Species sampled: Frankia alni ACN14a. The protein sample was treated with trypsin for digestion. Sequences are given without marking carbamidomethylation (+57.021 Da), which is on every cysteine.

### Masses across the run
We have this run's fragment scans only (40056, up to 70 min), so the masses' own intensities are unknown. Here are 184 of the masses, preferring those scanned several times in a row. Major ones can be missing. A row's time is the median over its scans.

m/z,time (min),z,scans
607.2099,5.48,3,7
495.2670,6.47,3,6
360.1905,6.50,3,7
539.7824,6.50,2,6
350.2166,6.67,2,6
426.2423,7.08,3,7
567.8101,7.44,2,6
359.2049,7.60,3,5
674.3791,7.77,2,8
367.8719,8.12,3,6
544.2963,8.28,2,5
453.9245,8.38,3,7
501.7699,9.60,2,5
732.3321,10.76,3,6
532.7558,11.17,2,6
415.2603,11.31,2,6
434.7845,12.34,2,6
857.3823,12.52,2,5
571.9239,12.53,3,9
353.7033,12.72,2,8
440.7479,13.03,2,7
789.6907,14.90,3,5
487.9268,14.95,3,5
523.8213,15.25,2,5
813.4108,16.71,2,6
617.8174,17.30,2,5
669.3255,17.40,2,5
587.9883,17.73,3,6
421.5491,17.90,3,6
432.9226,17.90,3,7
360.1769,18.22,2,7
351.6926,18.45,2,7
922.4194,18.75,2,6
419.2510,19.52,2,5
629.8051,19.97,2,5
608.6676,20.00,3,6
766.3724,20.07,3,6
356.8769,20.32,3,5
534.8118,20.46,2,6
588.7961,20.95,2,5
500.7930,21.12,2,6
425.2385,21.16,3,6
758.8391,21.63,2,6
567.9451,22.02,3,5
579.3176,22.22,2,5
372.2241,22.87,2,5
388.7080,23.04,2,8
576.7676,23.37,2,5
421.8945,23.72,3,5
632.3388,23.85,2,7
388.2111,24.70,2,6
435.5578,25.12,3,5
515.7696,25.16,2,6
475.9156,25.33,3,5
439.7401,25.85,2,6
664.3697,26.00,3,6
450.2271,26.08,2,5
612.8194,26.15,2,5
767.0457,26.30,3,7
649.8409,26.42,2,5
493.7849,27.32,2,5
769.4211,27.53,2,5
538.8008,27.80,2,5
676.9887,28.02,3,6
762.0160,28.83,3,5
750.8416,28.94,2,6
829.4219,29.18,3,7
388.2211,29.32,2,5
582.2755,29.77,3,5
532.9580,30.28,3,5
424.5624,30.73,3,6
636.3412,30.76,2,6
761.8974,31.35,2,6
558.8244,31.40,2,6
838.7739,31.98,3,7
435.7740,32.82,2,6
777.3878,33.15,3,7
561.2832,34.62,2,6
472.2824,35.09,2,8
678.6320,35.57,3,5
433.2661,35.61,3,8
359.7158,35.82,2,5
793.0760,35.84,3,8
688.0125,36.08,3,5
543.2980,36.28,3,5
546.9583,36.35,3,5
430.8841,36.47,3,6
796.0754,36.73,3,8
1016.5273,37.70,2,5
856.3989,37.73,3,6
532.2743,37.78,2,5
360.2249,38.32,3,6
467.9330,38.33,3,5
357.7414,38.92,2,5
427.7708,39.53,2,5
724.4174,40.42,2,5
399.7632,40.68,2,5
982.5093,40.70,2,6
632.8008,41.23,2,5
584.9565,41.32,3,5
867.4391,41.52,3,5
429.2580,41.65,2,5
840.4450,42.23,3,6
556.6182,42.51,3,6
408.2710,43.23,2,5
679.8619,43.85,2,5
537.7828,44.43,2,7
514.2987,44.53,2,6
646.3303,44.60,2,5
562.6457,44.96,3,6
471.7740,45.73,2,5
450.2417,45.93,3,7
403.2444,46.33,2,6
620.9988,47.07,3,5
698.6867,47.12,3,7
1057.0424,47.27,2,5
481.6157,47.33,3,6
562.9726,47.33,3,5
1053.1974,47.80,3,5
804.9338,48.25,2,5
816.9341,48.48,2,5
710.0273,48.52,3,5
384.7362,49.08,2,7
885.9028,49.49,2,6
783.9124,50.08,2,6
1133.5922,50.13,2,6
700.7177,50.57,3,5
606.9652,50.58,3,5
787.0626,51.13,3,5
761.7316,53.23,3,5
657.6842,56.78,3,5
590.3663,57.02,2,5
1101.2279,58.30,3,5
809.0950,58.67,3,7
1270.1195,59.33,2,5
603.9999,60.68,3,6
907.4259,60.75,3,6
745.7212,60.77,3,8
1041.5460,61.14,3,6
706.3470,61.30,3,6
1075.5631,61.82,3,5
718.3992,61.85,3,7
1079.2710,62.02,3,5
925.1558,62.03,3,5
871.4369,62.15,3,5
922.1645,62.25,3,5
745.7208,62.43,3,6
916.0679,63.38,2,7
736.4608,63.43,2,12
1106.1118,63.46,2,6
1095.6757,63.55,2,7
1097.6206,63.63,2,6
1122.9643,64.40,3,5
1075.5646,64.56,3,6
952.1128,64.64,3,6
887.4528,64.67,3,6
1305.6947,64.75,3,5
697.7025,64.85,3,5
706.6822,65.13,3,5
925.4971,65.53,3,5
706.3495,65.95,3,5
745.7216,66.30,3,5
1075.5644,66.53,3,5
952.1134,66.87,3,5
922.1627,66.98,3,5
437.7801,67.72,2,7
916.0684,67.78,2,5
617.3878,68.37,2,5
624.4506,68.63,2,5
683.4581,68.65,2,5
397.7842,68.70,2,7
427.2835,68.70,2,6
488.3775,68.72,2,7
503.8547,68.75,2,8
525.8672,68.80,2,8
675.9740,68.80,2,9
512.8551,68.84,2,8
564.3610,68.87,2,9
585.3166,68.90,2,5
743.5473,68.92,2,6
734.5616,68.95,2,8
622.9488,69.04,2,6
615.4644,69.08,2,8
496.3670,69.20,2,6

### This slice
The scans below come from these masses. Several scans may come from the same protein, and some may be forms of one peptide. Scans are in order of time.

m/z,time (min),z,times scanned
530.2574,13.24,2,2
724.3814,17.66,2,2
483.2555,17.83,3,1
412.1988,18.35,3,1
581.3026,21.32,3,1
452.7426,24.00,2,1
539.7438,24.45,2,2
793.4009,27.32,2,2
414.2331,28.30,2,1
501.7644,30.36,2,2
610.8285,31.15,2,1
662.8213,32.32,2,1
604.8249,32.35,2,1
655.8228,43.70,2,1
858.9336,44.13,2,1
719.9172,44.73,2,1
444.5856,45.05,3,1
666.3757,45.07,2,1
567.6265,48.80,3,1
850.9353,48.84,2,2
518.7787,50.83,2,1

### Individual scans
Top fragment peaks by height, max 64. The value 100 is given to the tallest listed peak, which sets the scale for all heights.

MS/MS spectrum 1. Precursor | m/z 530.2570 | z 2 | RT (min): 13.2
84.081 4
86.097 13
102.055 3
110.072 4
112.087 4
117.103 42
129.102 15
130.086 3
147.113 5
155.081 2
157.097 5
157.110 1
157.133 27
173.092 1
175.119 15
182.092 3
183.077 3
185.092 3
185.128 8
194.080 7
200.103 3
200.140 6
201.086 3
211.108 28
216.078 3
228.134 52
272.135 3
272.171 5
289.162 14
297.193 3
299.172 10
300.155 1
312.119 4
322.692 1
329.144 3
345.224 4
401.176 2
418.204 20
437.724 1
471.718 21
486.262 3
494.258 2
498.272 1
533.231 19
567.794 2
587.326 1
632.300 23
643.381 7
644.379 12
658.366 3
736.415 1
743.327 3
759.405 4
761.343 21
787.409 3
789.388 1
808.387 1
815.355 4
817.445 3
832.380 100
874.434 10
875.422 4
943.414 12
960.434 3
Leading candidate: VQAEVDENR
Certainty: 99%
Marked peaks:
immonium E	102.055
immonium R-17	112.087
y1-18	157.110
AE-28 internal	173.092
y1	175.119
AE-18 internal	183.077
QA internal	200.103
a2	200.140
AE internal	201.086
b2-17	211.108
b2	228.134
y2-17	272.135
y2	289.162
b3	299.172
AEV internal	300.155
QAE internal	329.144
y3-17	401.176
y3	418.204
y8-18^2+	471.718
y4	533.231
y5	632.300
y6-18	743.327
y6	761.343
y7-17	815.355
y7	832.380
y8-17	943.414
y8	960.434

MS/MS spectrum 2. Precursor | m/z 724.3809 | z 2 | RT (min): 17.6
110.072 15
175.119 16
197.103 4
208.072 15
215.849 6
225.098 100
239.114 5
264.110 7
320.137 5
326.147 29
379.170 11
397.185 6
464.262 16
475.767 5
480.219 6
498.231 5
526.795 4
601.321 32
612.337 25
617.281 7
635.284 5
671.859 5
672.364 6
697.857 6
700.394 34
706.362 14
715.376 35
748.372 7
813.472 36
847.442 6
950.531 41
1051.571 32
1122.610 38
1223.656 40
Leading candidate: SHTATHLVHAAFR
Certainty: 99%
Marked peaks:
immonium H	110.072
y1	175.119
a2	197.103
b2	225.098
HT internal	239.114
b3	326.147
b4-18	379.170
b4	397.185
y4	464.262
y8^2+	475.767
b5-18	480.219
b5	498.231
y5	601.321
y11^2+	612.337
b6-18	617.281
b6	635.284
y12-18^2+	671.859
y12-18^2+ M+1	672.364
y6	700.394
precursor-18^2+	715.376
b7	748.372
y7	813.472
b8	847.442
y8	950.531
y9	1051.571
y10	1122.610
y11	1223.656

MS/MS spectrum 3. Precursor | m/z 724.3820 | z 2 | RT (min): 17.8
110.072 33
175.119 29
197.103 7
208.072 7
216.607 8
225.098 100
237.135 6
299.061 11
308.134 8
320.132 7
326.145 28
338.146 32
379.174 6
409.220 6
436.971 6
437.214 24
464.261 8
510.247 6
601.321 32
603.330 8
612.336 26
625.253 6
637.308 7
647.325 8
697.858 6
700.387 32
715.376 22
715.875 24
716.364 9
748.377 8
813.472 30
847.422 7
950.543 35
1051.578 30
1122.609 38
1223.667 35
The same precursor as scan 2 and at about the same time. The peaks in common include scan 2's y5, y6, y7, y8, y9, y10, y11 and y11^2+.
Leading candidate: SHTATHLVHAAFR
Certainty: 99%
Marked peaks:
immonium H	110.072
y1	175.119
a2	197.103
b2	225.098
VH internal	237.135
b3-18	308.134
b3	326.145
b4-18	379.174
y4	464.261
y5	601.321
y11-18^2+	603.330
y11^2+	612.336
y6	700.387
precursor-18^2+	715.376
precursor-17^2+	715.875
b7	748.377
y7	813.472
y8	950.543
y9	1051.578
y10	1122.609
y11	1223.667

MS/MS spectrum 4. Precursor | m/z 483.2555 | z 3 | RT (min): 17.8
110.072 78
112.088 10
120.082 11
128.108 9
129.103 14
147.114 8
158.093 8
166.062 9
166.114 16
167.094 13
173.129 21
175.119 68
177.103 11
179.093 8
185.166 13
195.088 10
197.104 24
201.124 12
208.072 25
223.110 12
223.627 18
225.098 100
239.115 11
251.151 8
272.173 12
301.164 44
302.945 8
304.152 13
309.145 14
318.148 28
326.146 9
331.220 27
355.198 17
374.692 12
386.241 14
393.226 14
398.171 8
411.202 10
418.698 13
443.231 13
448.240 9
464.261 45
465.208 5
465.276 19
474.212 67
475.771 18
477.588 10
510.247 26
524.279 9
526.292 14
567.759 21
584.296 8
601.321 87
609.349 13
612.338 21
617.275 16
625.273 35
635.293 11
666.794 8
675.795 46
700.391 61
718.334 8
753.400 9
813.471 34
Same neutral mass as scan 2, in a different charge state and at about the same time. Recurring here: that scan's b6, y1, y4, y5, y6, y7, y8^2+ and y11^2+.
Leading candidate: SHTATHLVHAAFR
Certainty: 99%
Marked peaks:
immonium H	110.072
immonium R-17	112.088
immonium F	120.082
y1-17	158.093
y1	175.119
a2	197.104
b2	225.098
HT internal	239.115
HL internal	251.151
y5^2+	301.164
b6-18^2+	309.145
b6^2+	318.148
b3	326.146
b7^2+	374.692
y3	393.226
HTAT internal	411.202
y4	464.261
y8^2+	475.771
precursor-17^3+	477.588
y9^2+	526.292
y5-17	584.296
y5	601.321
y11^2+	612.338
b6-18	617.275
b6	635.293
y6	700.391
y7	813.471

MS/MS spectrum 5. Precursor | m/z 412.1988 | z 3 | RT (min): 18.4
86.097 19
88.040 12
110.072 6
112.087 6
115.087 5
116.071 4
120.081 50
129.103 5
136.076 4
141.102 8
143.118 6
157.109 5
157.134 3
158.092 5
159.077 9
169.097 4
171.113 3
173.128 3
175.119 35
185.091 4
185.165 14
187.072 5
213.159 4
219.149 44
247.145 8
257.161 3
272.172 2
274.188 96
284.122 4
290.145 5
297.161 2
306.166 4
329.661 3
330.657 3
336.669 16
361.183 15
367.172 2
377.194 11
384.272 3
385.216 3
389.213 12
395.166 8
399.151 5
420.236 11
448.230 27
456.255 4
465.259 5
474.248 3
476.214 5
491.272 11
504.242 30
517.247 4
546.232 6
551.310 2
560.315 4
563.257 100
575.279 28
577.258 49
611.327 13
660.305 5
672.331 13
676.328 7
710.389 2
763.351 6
Leading candidate: RYGADPADDVR
Certainty: 99%
Marked peaks:
immonium D	88.040
immonium R-17	112.087
immonium Y	136.076
PA-28 internal	141.102
y1-18	157.109
y1-17	158.092
AD-28 internal	159.077
PA internal	169.097
y1	175.119
AD internal	187.072
y2-17	257.161
y2	274.188
ADP internal	284.122
b6^2+	330.657
y6^2+	336.669
b3	377.194
y3	389.213
DPAD internal	399.151
a4	420.236
b4	448.230
y4	504.242
b5-17	546.232
b5	563.257
y5	575.279
b6	660.305
y6	672.331

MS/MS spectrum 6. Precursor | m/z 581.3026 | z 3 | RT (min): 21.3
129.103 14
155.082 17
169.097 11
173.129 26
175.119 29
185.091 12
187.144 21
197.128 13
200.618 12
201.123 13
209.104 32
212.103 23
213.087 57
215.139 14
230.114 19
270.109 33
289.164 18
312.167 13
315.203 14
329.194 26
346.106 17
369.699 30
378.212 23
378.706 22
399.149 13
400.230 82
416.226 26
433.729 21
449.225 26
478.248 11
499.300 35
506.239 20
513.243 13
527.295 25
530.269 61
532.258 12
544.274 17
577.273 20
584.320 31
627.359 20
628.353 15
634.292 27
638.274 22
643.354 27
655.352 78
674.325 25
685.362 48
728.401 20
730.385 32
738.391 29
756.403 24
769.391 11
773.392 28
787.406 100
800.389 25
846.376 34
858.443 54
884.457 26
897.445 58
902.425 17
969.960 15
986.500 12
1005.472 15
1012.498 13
Leading candidate: RALGEGATQAGSLNSPGR
Certainty: 99%
Marked peaks:
PG internal	155.082
SL-28 internal	173.129
y1	175.119
SP internal	185.091
SL internal	201.123
TQ-18 internal	212.103
TQ internal	230.114
y3-17	312.167
y3	329.194
b8-18^2+	369.699
b8^2+	378.706
y4	416.226
b9-18^2+	433.729
b10^2+	478.248
y5-17	513.243
b5	527.295
y5	530.269
y11^2+	544.274
b6	584.320
a7	627.359
y6	643.354
b7	655.352
a8	728.401
y7	730.385
b8-18	738.391
b8	756.403
y8-18	769.391
y8	787.406
y9	858.443
b9	884.457
y10	986.500
Probable co-eluting peptide: HAPAEAGPDPDGEVPAGR (3+, m/z 581.61): b2 209.104, y4 400.230, y5 499.300, b5 506.239, b6 577.273, b7 634.292, y7 685.362, y8 800.389, b9 846.376, y9 897.445

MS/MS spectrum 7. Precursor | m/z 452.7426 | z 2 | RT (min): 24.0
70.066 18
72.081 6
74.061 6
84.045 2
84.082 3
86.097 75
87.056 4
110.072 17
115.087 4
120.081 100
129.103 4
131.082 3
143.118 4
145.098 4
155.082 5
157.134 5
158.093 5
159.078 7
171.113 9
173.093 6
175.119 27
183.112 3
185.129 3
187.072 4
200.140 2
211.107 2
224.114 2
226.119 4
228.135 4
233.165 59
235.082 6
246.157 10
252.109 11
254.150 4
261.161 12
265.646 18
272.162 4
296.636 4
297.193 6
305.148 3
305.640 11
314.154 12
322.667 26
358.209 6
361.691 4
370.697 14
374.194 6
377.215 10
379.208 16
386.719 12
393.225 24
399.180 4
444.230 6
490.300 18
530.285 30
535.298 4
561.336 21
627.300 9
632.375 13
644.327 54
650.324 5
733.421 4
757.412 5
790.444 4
Leading candidate: FLNHFAR
Certainty: 99%
Marked peaks:
immonium L/I	86.097
immonium N	87.056
immonium H	110.072
immonium F	120.081
y1-17	158.093
y1	175.119
LN-28 internal	200.140
NH-28 internal	224.114
LN internal	228.135
a2	233.165
y2	246.157
NH internal	252.109
b2	261.161
y4^2+	265.646
y5-17^2+	314.154
y5^2+	322.667
y6-17^2+	370.697
y6^2+	379.208
y3	393.225
NHF internal	399.180
precursor-17^2+	444.230
y4	530.285
y5-17	627.300
y5	644.327
y6	757.412

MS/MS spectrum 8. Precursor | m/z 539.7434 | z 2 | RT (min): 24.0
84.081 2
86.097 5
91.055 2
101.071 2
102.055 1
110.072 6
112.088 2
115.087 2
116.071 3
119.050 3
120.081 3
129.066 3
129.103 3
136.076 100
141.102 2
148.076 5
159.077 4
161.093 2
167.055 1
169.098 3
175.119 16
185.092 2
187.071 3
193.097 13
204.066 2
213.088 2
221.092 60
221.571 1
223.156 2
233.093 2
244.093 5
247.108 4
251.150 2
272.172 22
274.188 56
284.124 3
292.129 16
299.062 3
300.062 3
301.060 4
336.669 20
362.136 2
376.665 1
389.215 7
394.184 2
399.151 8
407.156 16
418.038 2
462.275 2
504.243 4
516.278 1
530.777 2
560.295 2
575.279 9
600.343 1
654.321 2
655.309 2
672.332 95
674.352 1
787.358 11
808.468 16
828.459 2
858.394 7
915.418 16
Relative to scan 5, this peptide measures about 156.10 Da lighter. Recurring here: scan 5's y1, y2, y3, y4, y5, y6 and y6^2+. Shifted by that mass: scan 5's b3 to 221.092 (b2 here), b4 to 292.129 (b3 here), b5 to 407.156 (b4 here).
Leading candidate: YGADPADDVR
Certainty: 99%
Marked peaks:
GA-28 internal	101.071
immonium R-17	112.088
GA internal	129.066
immonium Y	136.076
PA-28 internal	141.102
AD-28 internal	159.077
PA internal	169.098
y1	175.119
DP-28 internal	185.092
AD internal	187.071
a2	193.097
DP internal	213.088
b2	221.092
GAD internal	244.093
y2	274.188
ADP internal	284.124
b3	292.129
y6^2+	336.669
y3	389.215
y7^2+	394.184
DPAD internal	399.151
b4	407.156
y4	504.243
y5	575.279
y6-18	654.321
y6-17	655.309
y6	672.332
y7	787.358
y8	858.394
y9	915.418

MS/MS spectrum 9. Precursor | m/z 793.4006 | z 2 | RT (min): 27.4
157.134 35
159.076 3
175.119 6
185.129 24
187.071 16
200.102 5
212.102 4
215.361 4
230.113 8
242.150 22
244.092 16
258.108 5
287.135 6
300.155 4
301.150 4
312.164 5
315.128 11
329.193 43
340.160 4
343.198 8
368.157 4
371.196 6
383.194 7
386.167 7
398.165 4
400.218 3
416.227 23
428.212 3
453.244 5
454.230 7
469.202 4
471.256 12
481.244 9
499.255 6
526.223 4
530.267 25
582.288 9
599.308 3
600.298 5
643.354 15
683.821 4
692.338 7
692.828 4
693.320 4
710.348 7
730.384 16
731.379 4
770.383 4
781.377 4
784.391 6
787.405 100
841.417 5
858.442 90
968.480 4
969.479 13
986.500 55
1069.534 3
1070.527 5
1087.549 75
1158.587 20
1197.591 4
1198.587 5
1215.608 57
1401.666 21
Against scan 6, this peptide measures about 156.10 Da lighter. Recurring here: scan 6's y3, y4, y5, y6, y7, y8, y9 and y10. Shifted by that mass: scan 6's b5 to 371.196 (b4 here), b6 to 428.212 (b5 here), b7 to 499.255 (b6 here), b8 to 600.298 (b7 here).
Leading candidate: ALGEGATQAGSLNSPGR
Certainty: 99%
Marked peaks:
a2	157.134
GE-28 internal	159.076
y1	175.119
b2	185.129
GE internal	187.071
QA internal	200.102
TQ-18 internal	212.102
TQ internal	230.113
b3	242.150
GEG internal	244.092
EGA internal	258.108
LGE internal	300.155
ATQ internal	301.150
y3-17	312.164
GEGA internal	315.128
y3	329.193
a4	343.198
b4	371.196
a5	400.218
y4	416.227
b5	428.212
a6	471.256
b6-18	481.244
b6	499.255
y5	530.267
b7-18	582.288
y13-18^2+	599.308
b7	600.298
y6	643.354
y15-18^2+	692.338
y15-17^2+	692.828
b8-18	710.348
y7	730.384
y8-17	770.383
b9-18	781.377
precursor-18^2+	784.391
y8	787.405
y9-17	841.417
y9	858.442
y10-17	969.479
y10	986.500
y11-18	1069.534
y11-17	1070.527
y11	1087.549
y12	1158.587
y13-18	1197.591
y13-17	1198.587
y13	1215.608
y15	1401.666

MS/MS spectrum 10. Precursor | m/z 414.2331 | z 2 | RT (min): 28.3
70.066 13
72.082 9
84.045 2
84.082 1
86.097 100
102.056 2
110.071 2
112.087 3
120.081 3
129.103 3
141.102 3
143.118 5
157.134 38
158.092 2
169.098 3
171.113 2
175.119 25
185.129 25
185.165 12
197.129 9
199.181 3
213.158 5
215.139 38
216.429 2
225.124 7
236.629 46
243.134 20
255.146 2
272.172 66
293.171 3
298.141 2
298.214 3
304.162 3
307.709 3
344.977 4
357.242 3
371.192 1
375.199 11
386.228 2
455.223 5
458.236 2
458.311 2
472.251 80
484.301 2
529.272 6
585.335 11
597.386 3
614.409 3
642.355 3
Leading candidate: ELLPAER
Certainty: 98%
Marked peaks:
immonium P	70.066
immonium E-18	84.045
immonium L/I	86.097
a1	102.056
immonium R-17	112.087
PA-28 internal	141.102
y1-17	158.092
PA internal	169.098
y1	175.119
a2	215.139
b2-18	225.124
y4^2+	236.629
b2	243.134
y5^2+	293.171
PAE internal	298.141
y2	304.162
y3	375.199
y4-17	455.223
y4	472.251
y5	585.335
Probable co-eluting peptide: ALLAADPR (2+, m/z 413.74): b2 185.129, y2 272.172, b3 298.214, y4 458.236, y5 529.272, y6 642.355

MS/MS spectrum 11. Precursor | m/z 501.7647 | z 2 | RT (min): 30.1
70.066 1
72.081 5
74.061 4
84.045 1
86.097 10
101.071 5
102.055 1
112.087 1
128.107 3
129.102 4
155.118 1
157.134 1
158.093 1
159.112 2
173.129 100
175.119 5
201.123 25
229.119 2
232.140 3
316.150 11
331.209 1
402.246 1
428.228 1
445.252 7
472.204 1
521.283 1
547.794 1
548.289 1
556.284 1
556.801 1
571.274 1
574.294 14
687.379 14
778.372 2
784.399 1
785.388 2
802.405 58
Leading candidate: TVDIENVGR
Certainty: 99%
Marked peaks:
immonium V	72.081
a1	74.061
immonium E-18	84.045
immonium L/I	86.097
immonium E	102.055
immonium R-17	112.087
y1-17	158.093
a2	173.129
y1	175.119
b2	201.123
DI internal	229.119
y2	232.140
b3	316.150
y3	331.209
y4-17	428.228
y4	445.252
DIEN internal	472.204
y5-18	556.284
y5	574.294
y6	687.379
y7-18	784.399
y7	802.405

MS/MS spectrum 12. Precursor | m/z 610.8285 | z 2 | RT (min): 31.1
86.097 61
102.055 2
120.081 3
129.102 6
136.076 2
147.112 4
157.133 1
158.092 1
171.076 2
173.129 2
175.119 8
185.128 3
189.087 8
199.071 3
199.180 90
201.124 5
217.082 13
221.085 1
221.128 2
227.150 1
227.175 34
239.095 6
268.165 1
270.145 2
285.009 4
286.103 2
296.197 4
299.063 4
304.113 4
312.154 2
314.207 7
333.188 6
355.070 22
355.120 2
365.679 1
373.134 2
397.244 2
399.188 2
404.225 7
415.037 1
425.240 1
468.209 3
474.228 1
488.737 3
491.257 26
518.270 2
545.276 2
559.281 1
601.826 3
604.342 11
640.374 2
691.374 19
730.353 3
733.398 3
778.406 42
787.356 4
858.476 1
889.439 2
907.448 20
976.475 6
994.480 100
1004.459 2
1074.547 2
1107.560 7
Leading candidate: LLSESSISAGTR
Certainty: 99%
Marked peaks:
immonium L/I	86.097
immonium E	102.055
y1-17	158.092
LS-28 internal	173.129
y1	175.119
SE-28 internal	189.087
SE-18 internal	199.071
a2	199.180
LS internal	201.124
SE internal	217.082
b2	227.175
SES-18 internal	286.103
b3-18	296.197
SES internal	304.113
b3	314.207
y3	333.188
y4	404.225
b4-18	425.240
y5-17	474.228
y10-18^2+	488.737
y5	491.257
y11-18^2+	545.276
precursor-18^2+	601.826
y6	604.342
y7	691.374
y8	778.406
y9-18	889.439
y9	907.448
y10-18	976.475
y10	994.480
y11	1107.560

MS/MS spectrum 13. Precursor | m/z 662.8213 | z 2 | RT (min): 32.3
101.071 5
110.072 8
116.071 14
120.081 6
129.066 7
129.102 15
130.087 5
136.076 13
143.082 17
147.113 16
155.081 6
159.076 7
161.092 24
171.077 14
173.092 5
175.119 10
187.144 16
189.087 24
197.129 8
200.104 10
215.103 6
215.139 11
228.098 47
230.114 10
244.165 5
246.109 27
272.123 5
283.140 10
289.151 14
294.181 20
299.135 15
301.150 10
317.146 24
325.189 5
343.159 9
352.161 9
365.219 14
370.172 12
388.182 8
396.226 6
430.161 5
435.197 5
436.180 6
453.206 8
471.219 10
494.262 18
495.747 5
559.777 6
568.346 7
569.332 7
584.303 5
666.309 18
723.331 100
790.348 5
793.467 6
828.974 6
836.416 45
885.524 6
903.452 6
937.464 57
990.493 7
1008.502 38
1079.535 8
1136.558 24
Leading candidate: STGAATLGGDEAFK
Certainty: 99%
Marked peaks:
GA-28 internal	101.071
immonium F	120.081
GA internal	129.066
y1-18	129.102
y1-17	130.087
AA internal	143.082
y1	147.113
AT-18 internal	155.081
TG internal	159.076
a2	161.092
b2-18	171.077
AT internal	173.092
TL-28 internal	187.144
b2	189.087
TL-18 internal	197.129
GAA internal	200.104
TL internal	215.139
b3-18	228.098
TGA internal	230.114
b3	246.109
a4	289.151
y2	294.181
b4-18	299.135
TGAA internal	301.150
b4	317.146
LGGD internal	343.159
y3	365.219
b5-18	370.172
b5	388.182
b6-18	471.219
y4	494.262
y10-18^2+	495.747
y12-18^2+	559.777
b7-18	584.303
y6	666.309
y7	723.331
y8	836.416
y9	937.464
y10-18	990.493
y10	1008.502
y11	1079.535
y12	1136.558

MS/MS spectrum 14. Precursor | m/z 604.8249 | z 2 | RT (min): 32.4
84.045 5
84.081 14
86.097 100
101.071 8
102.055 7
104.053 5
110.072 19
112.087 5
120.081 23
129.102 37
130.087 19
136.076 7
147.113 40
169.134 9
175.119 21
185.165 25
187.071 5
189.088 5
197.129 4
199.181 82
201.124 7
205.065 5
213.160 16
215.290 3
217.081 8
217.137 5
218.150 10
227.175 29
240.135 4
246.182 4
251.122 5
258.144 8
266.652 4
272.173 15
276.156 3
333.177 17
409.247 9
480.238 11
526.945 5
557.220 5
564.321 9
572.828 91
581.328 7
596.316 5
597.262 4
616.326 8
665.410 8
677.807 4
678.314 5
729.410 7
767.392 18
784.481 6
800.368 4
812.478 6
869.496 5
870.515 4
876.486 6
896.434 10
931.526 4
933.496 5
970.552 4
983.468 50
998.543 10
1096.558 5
Leading candidate: RLGAM(ox)ALFGEK
Certainty: 99%
Marked peaks:
immonium E-18	84.045
immonium K-17	84.081
immonium L/I	86.097
immonium E	102.055
immonium M	104.053
immonium R-17	112.087
immonium F	120.081
y1-18	129.102
y1-17	130.087
y1	147.113
y2-18	258.144
y2	276.156
y3	333.177
y4	480.238
precursor-64^2+	572.828
precursor-17^2+	596.316
b6	616.326
b7-64	665.410
b7	729.410
b8-64	812.478
b9-64	869.496
b8	876.486
b9	933.496
b10-64	998.543

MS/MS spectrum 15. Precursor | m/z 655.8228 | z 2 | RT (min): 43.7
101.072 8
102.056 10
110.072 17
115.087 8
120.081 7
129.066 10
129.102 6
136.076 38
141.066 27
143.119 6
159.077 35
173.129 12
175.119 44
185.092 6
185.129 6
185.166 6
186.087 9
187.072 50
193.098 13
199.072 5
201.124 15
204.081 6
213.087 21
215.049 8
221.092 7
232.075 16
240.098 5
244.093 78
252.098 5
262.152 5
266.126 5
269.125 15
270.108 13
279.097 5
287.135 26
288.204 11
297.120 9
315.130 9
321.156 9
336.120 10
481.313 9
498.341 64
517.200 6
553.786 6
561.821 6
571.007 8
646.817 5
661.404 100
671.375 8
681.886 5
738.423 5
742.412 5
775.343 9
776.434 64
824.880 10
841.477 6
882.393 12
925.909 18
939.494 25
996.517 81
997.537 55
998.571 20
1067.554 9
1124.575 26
Leading candidate: GEGAGYDYPILR
Certainty: 99%
Marked peaks:
GA-28 internal	101.072
immonium E	102.056
GA internal	129.066
immonium Y	136.076
a2	159.077
y1	175.119
GAG internal	186.087
b2	187.072
GY-28 internal	193.098
GY internal	221.092
b3	244.093
YD internal	279.097
a4	287.135
y2	288.204
b4-18	297.120
b4	315.130
GYD internal	336.120
y4-17	481.313
y4	498.341
b6-18	517.200
y10-18^2+	553.786
precursor-18^2+	646.817
y5	661.404
y6	776.434
y7	939.494
y8	996.517
y9	1067.554
y10	1124.575

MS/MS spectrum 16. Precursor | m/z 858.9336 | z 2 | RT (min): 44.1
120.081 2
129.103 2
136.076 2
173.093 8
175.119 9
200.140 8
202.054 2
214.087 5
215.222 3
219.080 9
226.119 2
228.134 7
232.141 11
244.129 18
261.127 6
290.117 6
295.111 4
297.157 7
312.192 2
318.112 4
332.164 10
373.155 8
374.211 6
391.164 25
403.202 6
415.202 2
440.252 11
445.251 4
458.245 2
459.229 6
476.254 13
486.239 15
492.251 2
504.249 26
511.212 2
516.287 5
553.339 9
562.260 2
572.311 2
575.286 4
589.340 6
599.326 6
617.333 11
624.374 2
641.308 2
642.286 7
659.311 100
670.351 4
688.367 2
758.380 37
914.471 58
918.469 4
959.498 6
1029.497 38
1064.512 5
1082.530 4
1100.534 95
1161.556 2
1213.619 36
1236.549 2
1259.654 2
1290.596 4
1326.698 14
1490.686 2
Leading candidate: TAAM(ox)LIADGVVPSNEGR
Certainty: 99%
Marked peaks:
b2	173.093
y1	175.119
AM(ox) internal	219.080
b3-18	226.119
y2	232.141
b3	244.129
M(ox)L internal	261.127
AAM(ox) internal	290.117
AM(ox)L internal	332.164
b4-18	373.155
M(ox)LI internal	374.211
b4	391.164
AAM(ox)L internal	403.202
b5-64	440.252
AM(ox)LI internal	445.251
a5	476.254
b5-18	486.239
b5	504.249
b6-64	553.339
y5	562.260
a6	589.340
b6-18	599.326
b6	617.333
b7-64	624.374
y6-17	642.286
y6	659.311
b7	688.367
y7	758.380
y9	914.471
y10	1029.497
y11-18	1082.530
y11	1100.534
y12	1213.619
y13	1326.698

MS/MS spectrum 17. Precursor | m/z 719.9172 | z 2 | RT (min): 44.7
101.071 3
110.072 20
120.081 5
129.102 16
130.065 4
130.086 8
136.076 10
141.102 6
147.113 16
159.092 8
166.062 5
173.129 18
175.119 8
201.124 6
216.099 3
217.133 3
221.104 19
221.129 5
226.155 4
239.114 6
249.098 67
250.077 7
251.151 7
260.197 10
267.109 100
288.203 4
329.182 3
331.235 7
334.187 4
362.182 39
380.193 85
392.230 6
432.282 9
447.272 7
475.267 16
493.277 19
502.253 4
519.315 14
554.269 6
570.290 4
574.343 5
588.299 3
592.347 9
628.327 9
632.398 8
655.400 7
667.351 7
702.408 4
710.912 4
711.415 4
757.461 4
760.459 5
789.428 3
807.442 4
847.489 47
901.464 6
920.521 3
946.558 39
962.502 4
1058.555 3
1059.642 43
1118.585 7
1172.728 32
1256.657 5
Leading candidate: EHLLVSQLSTALK
Certainty: 99%
Marked peaks:
immonium Q	101.071
immonium H	110.072
y1-18	129.102
y1-17	130.086
y1	147.113
LS-28 internal	173.129
LS internal	201.124
SQ internal	216.099
a2	239.114
b2-18	249.098
HL internal	251.151
y2	260.197
b2	267.109
SQL internal	329.182
y3	331.235
b3-18	362.182
b3	380.193
y4	432.282
b4-18	475.267
b4	493.277
y5	519.315
b5	592.347
y6	632.398
y12^2+	655.400
precursor-18^2+	710.912
precursor-18^2+ M+1	711.415
y7	760.459
b7-18	789.428
b7	807.442
y8	847.489
b8	920.521
y9	946.558
y10	1059.642
y11	1172.728

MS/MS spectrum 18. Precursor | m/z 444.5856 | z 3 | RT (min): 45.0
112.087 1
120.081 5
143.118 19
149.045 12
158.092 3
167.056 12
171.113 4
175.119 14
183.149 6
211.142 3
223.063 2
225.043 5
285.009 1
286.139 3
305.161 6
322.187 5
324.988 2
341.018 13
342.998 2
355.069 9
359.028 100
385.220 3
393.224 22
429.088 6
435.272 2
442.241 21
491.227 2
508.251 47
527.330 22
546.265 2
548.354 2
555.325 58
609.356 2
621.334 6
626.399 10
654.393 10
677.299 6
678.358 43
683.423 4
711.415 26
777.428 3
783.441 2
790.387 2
Leading candidate: RVEGLVGIDAFR
Certainty: 99%
Marked peaks:
immonium R-17	112.087
b2-17^2+	120.081
GL-28 internal	143.118
y1-17	158.092
GL internal	171.113
y1	175.119
VEG internal	286.139
y2-17	305.161
y2	322.187
b3	385.220
y3	393.224
b4	442.241
y4-17	491.227
y4	508.251
a5	527.330
b5	555.325
y5	621.334
a6	626.399
b6	654.393
y6	678.358
a7	683.423
b7	711.415
y7	777.428

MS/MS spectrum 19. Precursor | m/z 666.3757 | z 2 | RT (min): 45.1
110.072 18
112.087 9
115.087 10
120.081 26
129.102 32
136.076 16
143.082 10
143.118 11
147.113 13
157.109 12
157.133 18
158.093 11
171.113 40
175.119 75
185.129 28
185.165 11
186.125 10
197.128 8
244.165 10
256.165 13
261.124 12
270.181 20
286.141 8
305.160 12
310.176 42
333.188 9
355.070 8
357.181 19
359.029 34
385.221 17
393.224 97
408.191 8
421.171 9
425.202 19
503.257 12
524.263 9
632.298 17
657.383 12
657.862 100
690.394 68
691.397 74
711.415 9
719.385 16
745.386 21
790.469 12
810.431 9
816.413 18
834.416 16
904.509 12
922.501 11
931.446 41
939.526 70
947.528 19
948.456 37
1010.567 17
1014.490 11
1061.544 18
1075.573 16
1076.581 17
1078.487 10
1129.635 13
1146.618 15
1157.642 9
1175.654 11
Same neutral mass as scan 18, at another charge and at about the same time. The peaks in common include scan 18's b3, b7, y1 and y3.
Leading candidate: RVEGLVGIDAFR
Certainty: 99%
Marked peaks:
immonium R-17	112.087
immonium F	120.081
y1-18	157.109
y1-17	158.093
y1	175.119
GLV internal	270.181
VEG internal	286.141
y2-17	305.160
b3	385.221
y3	393.224
precursor-17^2+	657.862
b7	711.415
b9-17	922.501
b9	939.526
y9	947.528
b10	1010.567
y10	1076.581
a11	1129.635
b11	1157.642
y11	1175.654
Probable co-eluting peptide: AALM(ox)DALEAAADR (2+, m/z 667.32): b2 143.082, b3 256.165, y5 503.257, y6 632.298, y7 745.386, y9 931.446, y10 1078.487

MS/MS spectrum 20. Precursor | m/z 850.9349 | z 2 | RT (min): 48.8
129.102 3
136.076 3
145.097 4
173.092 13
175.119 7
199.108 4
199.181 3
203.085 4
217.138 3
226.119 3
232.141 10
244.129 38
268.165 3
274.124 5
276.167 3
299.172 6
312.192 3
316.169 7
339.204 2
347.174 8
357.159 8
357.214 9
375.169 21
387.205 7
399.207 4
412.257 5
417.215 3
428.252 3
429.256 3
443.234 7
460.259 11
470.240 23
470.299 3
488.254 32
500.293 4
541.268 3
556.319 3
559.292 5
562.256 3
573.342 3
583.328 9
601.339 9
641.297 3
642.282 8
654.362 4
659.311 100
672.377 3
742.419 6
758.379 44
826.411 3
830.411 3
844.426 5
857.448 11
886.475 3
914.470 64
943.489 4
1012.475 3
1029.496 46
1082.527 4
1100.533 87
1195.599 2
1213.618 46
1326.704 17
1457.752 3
Compared with scan 16, this peptide measures about 16.00 Da lighter. Recurring here: that scan's y5, y6, y7, y9, y10, y11, y12 and y13. Shifted by that mass: scan 16's b4 to 375.169, b5 to 488.254, b6 to 601.339, b7 to 672.377.
Leading candidate: TAAMLIADGVVPSNEGR
Certainty: 99%
Marked peaks:
a2	145.097
b2	173.092
y1	175.119
AM internal	203.085
b3-18	226.119
y2	232.141
b3	244.129
AAM internal	274.124
AML internal	316.169
a4	347.174
b4-18	357.159
b4	375.169
AAML internal	387.205
AMLI internal	429.256
a5	460.259
b5-18	470.240
b5	488.254
y5	562.256
a6	573.342
b6-18	583.328
b6	601.339
y6-18	641.297
y6-17	642.282
b7-18	654.362
y6	659.311
b7	672.377
y7	758.379
b9-18	826.411
b9	844.426
y8	857.448
y9	914.470
b10	943.489
y10-17	1012.475
y10	1029.496
y11-18	1082.527
y11	1100.533
y12-18	1195.599
y12	1213.618
y13	1326.704
y14	1457.752

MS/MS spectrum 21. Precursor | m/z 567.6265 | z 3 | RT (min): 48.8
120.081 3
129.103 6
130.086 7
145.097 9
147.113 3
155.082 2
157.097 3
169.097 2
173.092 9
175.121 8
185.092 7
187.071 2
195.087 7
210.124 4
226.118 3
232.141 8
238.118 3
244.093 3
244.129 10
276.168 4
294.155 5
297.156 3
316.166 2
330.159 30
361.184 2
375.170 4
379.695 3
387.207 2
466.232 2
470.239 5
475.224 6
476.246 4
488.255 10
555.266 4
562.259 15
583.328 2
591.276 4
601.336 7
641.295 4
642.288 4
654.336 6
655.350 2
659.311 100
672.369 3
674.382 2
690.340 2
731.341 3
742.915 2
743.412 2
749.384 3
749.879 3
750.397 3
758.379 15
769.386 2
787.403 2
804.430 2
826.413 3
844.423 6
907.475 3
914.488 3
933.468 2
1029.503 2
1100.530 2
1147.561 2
The same neutral mass as scan 20, at another charge and at about the same time. Recurring here: scan 20's b9, y1, y2, y5, y6, y7, y10 and y11.
Leading candidate: TAAMLIADGVVPSNEGR
Certainty: 99%
Marked peaks:
GV-28 internal	129.103
a2	145.097
b2-18	155.082
GV internal	157.097
b2	173.092
y1	175.121
PS internal	185.092
AD internal	187.071
b3-18	226.118
y2	232.141
y4^2+	238.118
NE internal	244.093
b3	244.129
AML internal	316.166
y6^2+	330.159
y3	361.184
b4	375.170
y7^2+	379.695
AAML internal	387.207
b5-18	470.239
y4	475.224
b5	488.255
y5	562.259
b6-18	583.328
b6	601.336
y6-18	641.295
y6-17	642.288
y13-17^2+	655.350
y6	659.311
b7	672.369
y7	758.379
b8-18	769.386
b8	787.403
b9-18	826.413
b9	844.423
y10	1029.503
y11	1100.530

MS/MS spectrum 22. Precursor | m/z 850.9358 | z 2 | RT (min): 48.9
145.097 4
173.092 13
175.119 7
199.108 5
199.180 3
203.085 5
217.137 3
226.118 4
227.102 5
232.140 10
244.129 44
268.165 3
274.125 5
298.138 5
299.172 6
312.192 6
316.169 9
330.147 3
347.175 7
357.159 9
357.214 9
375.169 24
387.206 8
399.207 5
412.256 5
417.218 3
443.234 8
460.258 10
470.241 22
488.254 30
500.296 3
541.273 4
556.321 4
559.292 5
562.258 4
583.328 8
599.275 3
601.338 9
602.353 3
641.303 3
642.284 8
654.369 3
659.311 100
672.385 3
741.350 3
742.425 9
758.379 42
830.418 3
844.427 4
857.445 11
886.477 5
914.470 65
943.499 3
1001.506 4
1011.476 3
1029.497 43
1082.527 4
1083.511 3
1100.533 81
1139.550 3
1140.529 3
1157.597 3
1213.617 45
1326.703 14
The same neutral mass as scan 21, at another charge and at about the same time. Shared peaks include that scan's b9, y1, y2, y5, y6, y7, y10 and y11.
Leading candidate: TAAMLIADGVVPSNEGR
Certainty: 99%
Marked peaks:
a2	145.097
b2	173.092
y1	175.119
AM internal	203.085
b3-18	226.118
y2	232.140
b3	244.129
AML internal	316.169
a4	347.175
b4-18	357.159
b4	375.169
AAML internal	387.206
a5	460.258
b5-18	470.241
b5	488.254
y5	562.258
b6-18	583.328
b6	601.338
y6-18	641.303
y6-17	642.284
b7-18	654.369
y6	659.311
y7-17	741.350
y7	758.379
b9	844.427
y8	857.445
y9	914.470
b10	943.499
y10	1029.497
y11-18	1082.527
y11-17	1083.511
y11	1100.533
y12	1213.617
y13	1326.703

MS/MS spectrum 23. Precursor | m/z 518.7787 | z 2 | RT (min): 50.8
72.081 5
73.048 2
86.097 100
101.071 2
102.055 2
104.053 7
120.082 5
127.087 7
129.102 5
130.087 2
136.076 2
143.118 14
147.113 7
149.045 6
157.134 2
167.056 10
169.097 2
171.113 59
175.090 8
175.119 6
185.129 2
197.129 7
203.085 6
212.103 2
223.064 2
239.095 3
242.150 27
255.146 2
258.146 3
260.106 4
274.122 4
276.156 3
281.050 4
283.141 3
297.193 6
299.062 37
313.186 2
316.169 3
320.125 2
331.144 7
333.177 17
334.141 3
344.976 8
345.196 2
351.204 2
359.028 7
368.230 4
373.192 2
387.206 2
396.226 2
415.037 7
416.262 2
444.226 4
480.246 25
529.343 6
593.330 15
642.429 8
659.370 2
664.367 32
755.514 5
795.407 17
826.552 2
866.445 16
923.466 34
Compared with scan 14, this peptide measures about 172.09 Da lighter. Recurring here: that scan's y1, y2, y3 and y4. Shifted by that mass: that scan's b6 to 444.226 (b5 here).
Leading candidate: LGAMALFGEK
Certainty: 99%
Marked peaks:
immonium L/I	86.097
immonium E	102.055
immonium M	104.053
immonium F	120.082
y1-18	129.102
y1-17	130.087
a2	143.118
y1	147.113
AL-28 internal	157.134
b2	171.113
AM-28 internal	175.090
AL internal	185.129
AM internal	203.085
b3	242.150
y2-18	258.146
GAM internal	260.106
AMA internal	274.122
y2	276.156
MAL internal	316.169
GAMA internal	331.144
y3	333.177
FGE internal	334.141
a4	345.196
b4	373.192
AMAL internal	387.206
b5	444.226
y4	480.246
y5	593.330
y6	664.367
y7	795.407
y8	866.445
y9	923.466

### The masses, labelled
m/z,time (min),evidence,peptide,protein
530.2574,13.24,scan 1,VQAEVDENR,alaS
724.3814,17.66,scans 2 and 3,SHTATHLVHAAFR,alaS
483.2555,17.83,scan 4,SHTATHLVHAAFR,alaS
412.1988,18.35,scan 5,RYGADPADDVR,alaS
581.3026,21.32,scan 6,RALGEGATQAGSLNSPGR,alaS
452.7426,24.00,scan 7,FLNHFAR,alaS
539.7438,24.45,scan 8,YGADPADDVR,alaS
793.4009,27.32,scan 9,ALGEGATQAGSLNSPGR,alaS
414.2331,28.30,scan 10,ELLPAER,alaS
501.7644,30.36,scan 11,TVDIENVGR,alaS
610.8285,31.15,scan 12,LLSESSISAGTR,alaS
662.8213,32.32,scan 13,STGAATLGGDEAFK,alaS
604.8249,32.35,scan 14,RLGAM(ox)ALFGEK,alaS
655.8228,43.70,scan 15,GEGAGYDYPILR,alaS
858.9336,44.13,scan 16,TAAM(ox)LIADGVVPSNEGR,alaS
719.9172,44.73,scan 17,EHLLVSQLSTALK,alaS
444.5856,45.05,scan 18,RVEGLVGIDAFR,alaS
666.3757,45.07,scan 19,RVEGLVGIDAFR,alaS
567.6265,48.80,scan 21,TAAMLIADGVVPSNEGR,alaS
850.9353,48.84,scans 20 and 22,TAAMLIADGVVPSNEGR,alaS
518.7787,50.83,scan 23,LGAMALFGEK,alaS

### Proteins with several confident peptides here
- Scans 1, 2, 3, 4, 5, 6, 7, 8, 9, 10, 11, 12, 13, 14, 15, 16, 17, 18, 19, 20, 21, 22 and 23: 17 peptides of Alanine--tRNA ligase (alaS, Q0RF65). These scans cover residues 10-16, 68-76, 136-142, 202-213, 259-269, 279-295, 376-389, 550-558, 565-595, 640-650, 684-707 and 712-724 of its 881 residues.